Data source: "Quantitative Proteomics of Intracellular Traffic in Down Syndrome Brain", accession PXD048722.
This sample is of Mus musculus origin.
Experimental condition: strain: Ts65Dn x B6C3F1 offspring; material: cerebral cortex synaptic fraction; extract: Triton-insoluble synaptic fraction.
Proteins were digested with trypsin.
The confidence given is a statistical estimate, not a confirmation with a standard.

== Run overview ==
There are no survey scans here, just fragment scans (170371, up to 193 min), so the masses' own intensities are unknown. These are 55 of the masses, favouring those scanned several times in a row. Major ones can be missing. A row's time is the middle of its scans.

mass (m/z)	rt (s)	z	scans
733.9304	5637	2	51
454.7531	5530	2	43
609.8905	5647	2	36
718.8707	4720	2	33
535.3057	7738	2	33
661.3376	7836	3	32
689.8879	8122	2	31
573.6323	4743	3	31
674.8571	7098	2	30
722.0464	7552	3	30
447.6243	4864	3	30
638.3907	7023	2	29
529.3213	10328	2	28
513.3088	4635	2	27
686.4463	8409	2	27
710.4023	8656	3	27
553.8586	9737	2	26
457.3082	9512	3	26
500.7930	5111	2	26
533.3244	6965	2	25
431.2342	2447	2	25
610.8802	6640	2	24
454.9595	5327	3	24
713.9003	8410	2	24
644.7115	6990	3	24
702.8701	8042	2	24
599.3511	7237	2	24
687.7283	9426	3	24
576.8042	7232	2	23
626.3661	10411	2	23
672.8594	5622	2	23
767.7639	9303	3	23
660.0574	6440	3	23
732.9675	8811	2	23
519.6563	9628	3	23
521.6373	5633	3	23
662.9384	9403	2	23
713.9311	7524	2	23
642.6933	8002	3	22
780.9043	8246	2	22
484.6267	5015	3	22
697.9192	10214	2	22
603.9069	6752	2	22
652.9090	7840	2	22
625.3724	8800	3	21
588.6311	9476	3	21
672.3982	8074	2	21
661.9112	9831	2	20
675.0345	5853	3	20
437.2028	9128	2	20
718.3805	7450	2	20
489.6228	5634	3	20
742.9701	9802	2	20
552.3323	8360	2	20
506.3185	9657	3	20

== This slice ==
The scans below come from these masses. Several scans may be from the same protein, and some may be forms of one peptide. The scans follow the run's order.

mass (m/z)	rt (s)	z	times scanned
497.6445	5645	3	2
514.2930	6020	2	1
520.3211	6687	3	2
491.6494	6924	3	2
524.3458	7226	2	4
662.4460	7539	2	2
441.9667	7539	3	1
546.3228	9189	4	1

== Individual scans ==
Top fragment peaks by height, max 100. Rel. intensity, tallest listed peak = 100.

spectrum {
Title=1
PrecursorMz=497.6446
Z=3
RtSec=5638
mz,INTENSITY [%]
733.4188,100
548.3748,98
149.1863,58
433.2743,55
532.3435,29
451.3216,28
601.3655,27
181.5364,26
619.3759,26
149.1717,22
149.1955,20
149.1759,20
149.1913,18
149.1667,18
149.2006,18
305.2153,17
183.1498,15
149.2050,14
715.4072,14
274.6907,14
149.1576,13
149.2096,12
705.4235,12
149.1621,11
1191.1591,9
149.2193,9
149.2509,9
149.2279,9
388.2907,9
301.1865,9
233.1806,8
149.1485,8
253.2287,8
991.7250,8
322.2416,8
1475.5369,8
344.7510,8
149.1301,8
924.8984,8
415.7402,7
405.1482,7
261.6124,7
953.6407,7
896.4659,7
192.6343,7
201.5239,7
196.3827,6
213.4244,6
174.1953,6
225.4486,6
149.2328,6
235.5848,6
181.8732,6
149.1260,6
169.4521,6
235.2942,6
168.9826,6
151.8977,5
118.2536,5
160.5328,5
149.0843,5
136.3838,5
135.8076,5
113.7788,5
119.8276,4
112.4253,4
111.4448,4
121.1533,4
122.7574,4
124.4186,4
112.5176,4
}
Annotated peaks: 274.6907 is y2²⁺, 305.2153 is whole tag, 433.2743 is b1, 451.3216 is y1, 532.3435 is b2, 548.3748 is y2, 601.3655 is b3-H2O, 619.3759 is b3, 705.4235 is a4, 715.4072 is b4-H2O, 733.4188 is b4
Sequence: [TMTpro]-QVSNPLPK[TMTpro]
Assignment confidence: 0.99
Protein: Huntingtin-interacting protein 1 (Hip1, Q8VD75)

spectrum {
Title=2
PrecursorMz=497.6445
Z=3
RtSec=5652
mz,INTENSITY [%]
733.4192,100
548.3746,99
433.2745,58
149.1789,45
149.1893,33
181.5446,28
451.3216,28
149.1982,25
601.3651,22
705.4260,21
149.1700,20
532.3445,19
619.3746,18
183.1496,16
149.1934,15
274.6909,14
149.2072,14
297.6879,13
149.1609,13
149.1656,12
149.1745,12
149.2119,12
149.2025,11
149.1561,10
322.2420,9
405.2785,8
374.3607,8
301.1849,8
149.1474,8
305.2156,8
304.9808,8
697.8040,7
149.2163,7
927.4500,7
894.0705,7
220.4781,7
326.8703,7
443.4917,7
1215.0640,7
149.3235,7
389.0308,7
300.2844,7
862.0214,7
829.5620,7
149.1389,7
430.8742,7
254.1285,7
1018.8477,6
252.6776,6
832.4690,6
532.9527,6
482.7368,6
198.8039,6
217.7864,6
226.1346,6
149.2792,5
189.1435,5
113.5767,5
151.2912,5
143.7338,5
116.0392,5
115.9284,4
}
The same precursor as scan 1 and at about the same time. The peaks in common include that scan's b1, b2, b3, b4, y1, y2 and y2²⁺.
Annotated peaks: 274.6909 is y2²⁺, 305.2156 is whole tag, 405.2785 is a1, 433.2745 is b1, 451.3216 is y1, 532.3445 is b2, 548.3746 is y2, 601.3651 is b3-H2O, 619.3746 is b3, 705.4260 is a4, 733.4192 is b4
Sequence: [TMTpro]-QVSNPLPK[TMTpro]
Assignment confidence: 0.98
Protein: Huntingtin-interacting protein 1 (Hip1, Q8VD75)

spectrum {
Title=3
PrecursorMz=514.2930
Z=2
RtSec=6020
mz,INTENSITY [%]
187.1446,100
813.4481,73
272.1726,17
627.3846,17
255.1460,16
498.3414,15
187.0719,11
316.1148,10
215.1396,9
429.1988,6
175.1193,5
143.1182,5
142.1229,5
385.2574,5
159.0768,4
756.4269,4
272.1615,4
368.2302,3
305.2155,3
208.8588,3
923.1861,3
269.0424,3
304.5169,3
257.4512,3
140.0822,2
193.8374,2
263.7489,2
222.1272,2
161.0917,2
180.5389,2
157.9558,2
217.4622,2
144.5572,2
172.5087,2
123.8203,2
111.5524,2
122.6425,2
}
Annotated peaks: 159.0768 is internal-GE-CO, 175.1193 is y1, 187.0719 is internal-GE, 187.1446 is a2, 215.1396 is b2, 255.1460 is y2-NH3, 272.1615 is b3, 272.1726 is y2, 316.1148 is internal-GEE, 368.2302 is y3-NH3, 385.2574 is y3, 429.1988 is internal-LGEE, 498.3414 is y4, 627.3846 is y5, 813.4481 is y7
Sequence: TLGEELLPR
Assignment confidence: 0.99
Protein: Huntingtin-interacting protein 1 (Hip1, Q8VD75)

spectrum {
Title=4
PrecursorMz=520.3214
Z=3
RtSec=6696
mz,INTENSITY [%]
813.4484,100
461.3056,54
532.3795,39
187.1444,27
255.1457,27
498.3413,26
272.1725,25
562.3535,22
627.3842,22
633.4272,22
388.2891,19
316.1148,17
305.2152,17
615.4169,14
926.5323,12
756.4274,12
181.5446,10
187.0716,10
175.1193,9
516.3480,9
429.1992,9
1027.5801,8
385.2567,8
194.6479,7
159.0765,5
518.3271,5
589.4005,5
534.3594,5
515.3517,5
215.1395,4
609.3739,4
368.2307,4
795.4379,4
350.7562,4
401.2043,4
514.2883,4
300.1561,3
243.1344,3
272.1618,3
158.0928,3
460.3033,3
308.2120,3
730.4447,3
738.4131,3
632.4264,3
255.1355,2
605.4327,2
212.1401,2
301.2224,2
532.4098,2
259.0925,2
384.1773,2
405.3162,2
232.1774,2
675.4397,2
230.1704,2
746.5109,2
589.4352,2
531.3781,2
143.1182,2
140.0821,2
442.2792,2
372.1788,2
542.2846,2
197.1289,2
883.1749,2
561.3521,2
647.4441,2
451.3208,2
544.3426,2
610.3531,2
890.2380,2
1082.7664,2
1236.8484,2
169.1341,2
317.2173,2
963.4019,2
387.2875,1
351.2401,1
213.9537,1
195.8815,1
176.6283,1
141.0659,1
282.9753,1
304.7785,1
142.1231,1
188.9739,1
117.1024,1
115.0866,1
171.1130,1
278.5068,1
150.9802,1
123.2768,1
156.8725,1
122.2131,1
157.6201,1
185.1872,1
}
Compared with scan 3, the neutral mass is about 531.37 Da heavier. The peaks in common include that scan's y1, y2, y3, y4, y5 and y7. Shifted by that mass: that scan's b2 to 746.5109 (b4 here).
Annotated peaks: 143.1182 is internal-LG-CO, 158.0928 is y1-NH3, 159.0765 is internal-GE-CO, 171.1130 is internal-LG, 175.1193 is y1, 187.0716 is internal-GE, 187.1444 is internal-TL-CO, 197.1289 is internal-TL-H2O, 215.1395 is internal-TL, 243.1344 is internal-EL, 255.1457 is y2-NH3, 259.0925 is internal-EE, 272.1618 is internal-TLG, 272.1725 is y2, 300.1561 is internal-LGE, 305.2152 is whole tag, 308.2120 is b3-H2O²⁺, 316.1148 is internal-GEE, 317.2173 is b3²⁺, 368.2307 is y3-NH3, 372.1788 is internal-EEL, 385.2567 is y3, 401.2043 is internal-TLGE, 429.1992 is internal-LGEE, 498.3413 is y4, 515.3517 is b2-NH3, 516.3480 is internal-K[TMTpro]T-H2O, 532.3795 is b2, 534.3594 is internal-K[TMTpro]T, 605.4327 is a3, 609.3739 is y5-H2O, 610.3531 is y5-NH3, 615.4169 is b3-H2O, 627.3842 is y5, 633.4272 is b3, 647.4441 is internal-K[TMTpro]TL, 730.4447 is y10²⁺, 738.4131 is y6-H2O, 746.5109 is b4, 756.4274 is y6, 795.4379 is y7-H2O, 813.4484 is y7, 926.5323 is y8, 1027.5801 is y9
Sequence: VK[TMTpro]TLGEELLPR
Assignment confidence: 0.99
Protein: Huntingtin-interacting protein 1 (Hip1, Q8VD75)

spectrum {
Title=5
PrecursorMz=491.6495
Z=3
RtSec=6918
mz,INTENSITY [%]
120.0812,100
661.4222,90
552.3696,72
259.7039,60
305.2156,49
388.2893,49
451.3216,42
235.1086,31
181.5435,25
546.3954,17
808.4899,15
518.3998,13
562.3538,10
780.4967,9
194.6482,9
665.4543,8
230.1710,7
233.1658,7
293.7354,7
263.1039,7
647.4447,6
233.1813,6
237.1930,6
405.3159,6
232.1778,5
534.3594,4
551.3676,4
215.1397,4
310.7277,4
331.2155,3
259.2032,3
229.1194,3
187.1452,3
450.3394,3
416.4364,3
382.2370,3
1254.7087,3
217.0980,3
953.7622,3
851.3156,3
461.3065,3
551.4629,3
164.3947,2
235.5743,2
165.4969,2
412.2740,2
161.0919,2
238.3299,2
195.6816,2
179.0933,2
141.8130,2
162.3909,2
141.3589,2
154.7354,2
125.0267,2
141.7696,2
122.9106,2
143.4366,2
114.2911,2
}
Annotated peaks: 120.0812 is imm(F), 187.1452 is internal-LT-CO, 215.1397 is internal-LT, 229.1194 is internal-ID, 235.1086 is internal-DF-CO, 263.1039 is internal-DF, 305.2156 is whole tag, 331.2155 is b3²⁺, 405.3159 is a1, 451.3216 is y1, 518.3998 is a2, 534.3594 is y2-H2O, 546.3954 is b2, 552.3696 is y2, 647.4447 is y3-H2O, 661.4222 is b3, 665.4543 is y3, 780.4967 is a4, 808.4899 is b4
Sequence: K[TMTpro]IDFLTK[TMTpro]
Assignment confidence: 0.70
Other possibilities: something unlisted, 0.30
Protein: Prefoldin subunit 5 (Pfdn5, Q9WU28), if the peptide is right

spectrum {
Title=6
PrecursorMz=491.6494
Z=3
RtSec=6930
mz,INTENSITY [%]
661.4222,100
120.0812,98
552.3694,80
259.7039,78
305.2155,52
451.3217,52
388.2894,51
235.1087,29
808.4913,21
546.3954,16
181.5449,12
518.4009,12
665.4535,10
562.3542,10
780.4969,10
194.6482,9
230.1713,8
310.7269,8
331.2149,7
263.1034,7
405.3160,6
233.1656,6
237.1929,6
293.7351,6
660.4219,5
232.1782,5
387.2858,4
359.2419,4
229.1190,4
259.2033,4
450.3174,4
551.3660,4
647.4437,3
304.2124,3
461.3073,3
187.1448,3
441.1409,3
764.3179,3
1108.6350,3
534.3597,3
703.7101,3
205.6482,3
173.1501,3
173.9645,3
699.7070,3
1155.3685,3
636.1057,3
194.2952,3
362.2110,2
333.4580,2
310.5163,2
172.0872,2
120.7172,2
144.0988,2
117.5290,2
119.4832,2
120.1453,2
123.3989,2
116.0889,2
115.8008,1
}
Annotated peaks: 120.0812 is imm(F), 229.1190 is internal-ID, 235.1087 is internal-DF-CO, 263.1034 is internal-DF, 305.2155 is whole tag, 331.2149 is b3²⁺, 362.2110 is internal-FLT, 405.3160 is a1, 451.3217 is y1, 518.4009 is a2, 534.3597 is y2-H2O, 546.3954 is b2, 552.3694 is y2, 647.4437 is y3-H2O, 661.4222 is b3, 665.4535 is y3, 780.4969 is a4, 808.4913 is b4
Sequence: K[TMTpro]IDFLTK[TMTpro]
Assignment confidence: 0.70
Other possibilities: something unlisted, 0.30
Protein: Prefoldin subunit 5 (Pfdn5, Q9WU28), if the peptide is right

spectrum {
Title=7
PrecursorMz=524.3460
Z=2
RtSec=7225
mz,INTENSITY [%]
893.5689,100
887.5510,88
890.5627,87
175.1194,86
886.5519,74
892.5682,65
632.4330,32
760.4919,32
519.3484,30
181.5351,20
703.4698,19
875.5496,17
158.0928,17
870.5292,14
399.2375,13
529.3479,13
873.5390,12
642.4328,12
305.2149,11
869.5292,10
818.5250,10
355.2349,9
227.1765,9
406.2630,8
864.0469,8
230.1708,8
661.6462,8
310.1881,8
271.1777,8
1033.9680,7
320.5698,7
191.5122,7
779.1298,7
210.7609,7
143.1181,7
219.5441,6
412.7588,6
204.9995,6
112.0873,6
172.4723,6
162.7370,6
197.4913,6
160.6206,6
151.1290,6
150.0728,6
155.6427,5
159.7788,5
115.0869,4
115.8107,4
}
Annotated peaks: 112.0873 is imm(R-NH3), 158.0928 is y1-NH3, 175.1194 is y1, 271.1777 is y2-NH3, 305.2149 is whole tag, 355.2349 is internal-LLAG, 399.2375 is y4-NH3, 406.2630 is b1, 519.3484 is b2, 529.3479 is y5, 632.4330 is b3, 642.4328 is y6, 703.4698 is b4, 760.4919 is b5
Sequence: [TMTpro]-TLLAGIR
Assignment confidence: 0.98
Protein: Huntingtin-interacting protein 1 (Hip1, Q8VD75)

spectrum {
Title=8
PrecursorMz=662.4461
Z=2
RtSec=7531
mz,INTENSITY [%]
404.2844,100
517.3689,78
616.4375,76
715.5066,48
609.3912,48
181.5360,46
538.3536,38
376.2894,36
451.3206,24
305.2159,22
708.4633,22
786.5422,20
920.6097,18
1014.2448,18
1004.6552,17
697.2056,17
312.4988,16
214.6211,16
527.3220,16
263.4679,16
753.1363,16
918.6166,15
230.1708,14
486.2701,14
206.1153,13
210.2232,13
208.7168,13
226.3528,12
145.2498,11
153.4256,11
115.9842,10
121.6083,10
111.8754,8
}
Annotated peaks: 305.2159 is whole tag, 376.2894 is a1, 404.2844 is b1, 451.3206 is y1, 517.3689 is b2, 538.3536 is y2, 609.3912 is y3, 616.4375 is b3, 708.4633 is y4, 715.5066 is b4, 786.5422 is b5, 920.6097 is y6
Sequence: [TMTpro]-VLVVASK[TMTpro]
Assignment confidence: 0.98
Protein: Huntingtin-interacting protein 1 (Hip1, Q8VD75)

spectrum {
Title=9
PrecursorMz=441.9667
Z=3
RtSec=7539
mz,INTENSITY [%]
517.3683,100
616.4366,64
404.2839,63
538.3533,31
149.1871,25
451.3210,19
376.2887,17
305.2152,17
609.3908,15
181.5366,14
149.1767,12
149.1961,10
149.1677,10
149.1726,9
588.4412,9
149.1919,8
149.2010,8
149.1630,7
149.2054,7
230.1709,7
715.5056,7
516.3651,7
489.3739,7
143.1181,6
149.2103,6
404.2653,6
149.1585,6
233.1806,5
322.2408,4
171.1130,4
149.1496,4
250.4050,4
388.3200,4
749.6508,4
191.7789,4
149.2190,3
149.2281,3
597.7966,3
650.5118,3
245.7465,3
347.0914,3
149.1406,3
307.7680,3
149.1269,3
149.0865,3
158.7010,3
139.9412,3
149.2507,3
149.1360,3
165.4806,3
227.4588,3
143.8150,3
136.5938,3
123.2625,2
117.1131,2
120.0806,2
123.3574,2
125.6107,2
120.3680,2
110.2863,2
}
The same neutral mass as scan 8, in a different charge state and at about the same time. Recurring here: that scan's b1, b2, b3, b4, y1, y2 and y3.
Annotated peaks: 143.1181 is internal-VA-CO, 171.1130 is internal-VA, 305.2152 is whole tag, 376.2887 is a1, 404.2653 is y5²⁺, 404.2839 is b1, 451.3210 is y1, 489.3739 is a2, 517.3683 is b2, 538.3533 is y2, 588.4412 is a3, 609.3908 is y3, 616.4366 is b3, 715.5056 is b4
Sequence: [TMTpro]-VLVVASK[TMTpro]
Assignment confidence: 0.95
Protein: Huntingtin-interacting protein 1 (Hip1, Q8VD75)

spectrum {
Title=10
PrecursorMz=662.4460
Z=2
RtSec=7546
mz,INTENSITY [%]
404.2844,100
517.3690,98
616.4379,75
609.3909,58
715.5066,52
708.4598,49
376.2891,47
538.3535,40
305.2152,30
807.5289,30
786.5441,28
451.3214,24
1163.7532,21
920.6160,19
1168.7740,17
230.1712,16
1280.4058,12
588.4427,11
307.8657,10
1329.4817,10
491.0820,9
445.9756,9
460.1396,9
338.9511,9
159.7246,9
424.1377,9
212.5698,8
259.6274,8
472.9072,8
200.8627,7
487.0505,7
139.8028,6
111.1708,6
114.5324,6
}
Same precursor as scan 8 and at about the same time. Shared peaks include that scan's b3, b4, b5, y1, y2, y3, y4 and y6.
Annotated peaks: 305.2152 is whole tag, 376.2891 is a1, 404.2844 is b1, 451.3214 is y1, 517.3690 is b2, 538.3535 is y2, 588.4427 is a3, 609.3909 is y3, 616.4379 is b3, 708.4598 is y4, 715.5066 is b4, 786.5441 is b5, 807.5289 is y5, 920.6160 is y6
Sequence: [TMTpro]-VLVVASK[TMTpro]
Assignment confidence: 0.99
Protein: Huntingtin-interacting protein 1 (Hip1, Q8VD75)

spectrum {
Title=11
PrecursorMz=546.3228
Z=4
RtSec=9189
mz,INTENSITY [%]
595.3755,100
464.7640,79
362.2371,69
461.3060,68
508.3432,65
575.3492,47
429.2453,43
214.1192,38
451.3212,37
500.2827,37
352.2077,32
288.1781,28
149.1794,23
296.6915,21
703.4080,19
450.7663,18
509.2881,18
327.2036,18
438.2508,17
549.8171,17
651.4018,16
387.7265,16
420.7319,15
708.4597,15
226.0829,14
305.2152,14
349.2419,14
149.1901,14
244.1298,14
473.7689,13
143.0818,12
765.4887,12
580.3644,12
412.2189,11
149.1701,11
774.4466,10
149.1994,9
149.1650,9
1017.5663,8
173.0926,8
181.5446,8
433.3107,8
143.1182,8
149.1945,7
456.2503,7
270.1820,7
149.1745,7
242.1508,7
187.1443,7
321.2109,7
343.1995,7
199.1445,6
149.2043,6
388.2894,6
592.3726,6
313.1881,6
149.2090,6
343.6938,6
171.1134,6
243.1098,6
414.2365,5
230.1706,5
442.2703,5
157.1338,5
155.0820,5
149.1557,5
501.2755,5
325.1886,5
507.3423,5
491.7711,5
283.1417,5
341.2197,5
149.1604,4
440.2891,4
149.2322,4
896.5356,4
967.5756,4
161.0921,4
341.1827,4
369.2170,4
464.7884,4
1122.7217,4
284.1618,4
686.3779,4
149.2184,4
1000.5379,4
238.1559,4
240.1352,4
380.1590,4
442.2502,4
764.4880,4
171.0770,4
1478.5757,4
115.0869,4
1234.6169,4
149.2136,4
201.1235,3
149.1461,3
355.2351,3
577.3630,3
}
Annotated peaks: 242.1508 is internal-AAV, 244.1298 is internal-ATA, 270.1820 is internal-AVV, 305.2152 is whole tag, 341.2197 is internal-AAVV, 343.1995 is internal-TAAV, 362.2371 is b1, 433.3107 is a2, 451.3212 is y1, 461.3060 is b2, 508.3432 is y2, 575.3492 is b3, 577.3630 is y3-H2O, 595.3755 is y3, 686.3779 is b4-NH3, 703.4080 is b4, 708.4597 is y4, 774.4466 is b5, 896.5356 is y6, 967.5756 is y7, 1000.5379 is b8-NH3, 1017.5663 is b8
Sequence: [TMTpro]-GVNQATAAVVASTISGK[TMTpro]
Assignment confidence: 0.99
Protein: Huntingtin-interacting protein 1 (Hip1, Q8VD75)

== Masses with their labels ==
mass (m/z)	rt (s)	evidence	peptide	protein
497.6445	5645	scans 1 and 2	[TMTpro]-QVSNPLPK[TMTpro]	Hip1
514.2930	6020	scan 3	TLGEELLPR	Hip1
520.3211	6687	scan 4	VK[TMTpro]TLGEELLPR	Hip1
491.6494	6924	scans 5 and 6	K[TMTpro]IDFLTK[TMTpro] (uncertain)	Pfdn5, if the peptide is right
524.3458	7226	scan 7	[TMTpro]-TLLAGIR	Hip1
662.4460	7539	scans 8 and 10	[TMTpro]-VLVVASK[TMTpro]	Hip1
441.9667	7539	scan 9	[TMTpro]-VLVVASK[TMTpro]	Hip1
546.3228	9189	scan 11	[TMTpro]-GVNQATAAVVASTISGK[TMTpro]	Hip1

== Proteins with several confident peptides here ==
- Scans 1, 2, 3, 4, 7, 8, 9, 10 and 11: 6 peptides of Huntingtin-interacting protein 1 (Hip1, Q8VD75). These scans cover residues 10-17, 614-620, 752-762, 828-834 and 933-949 of its 1029 residues.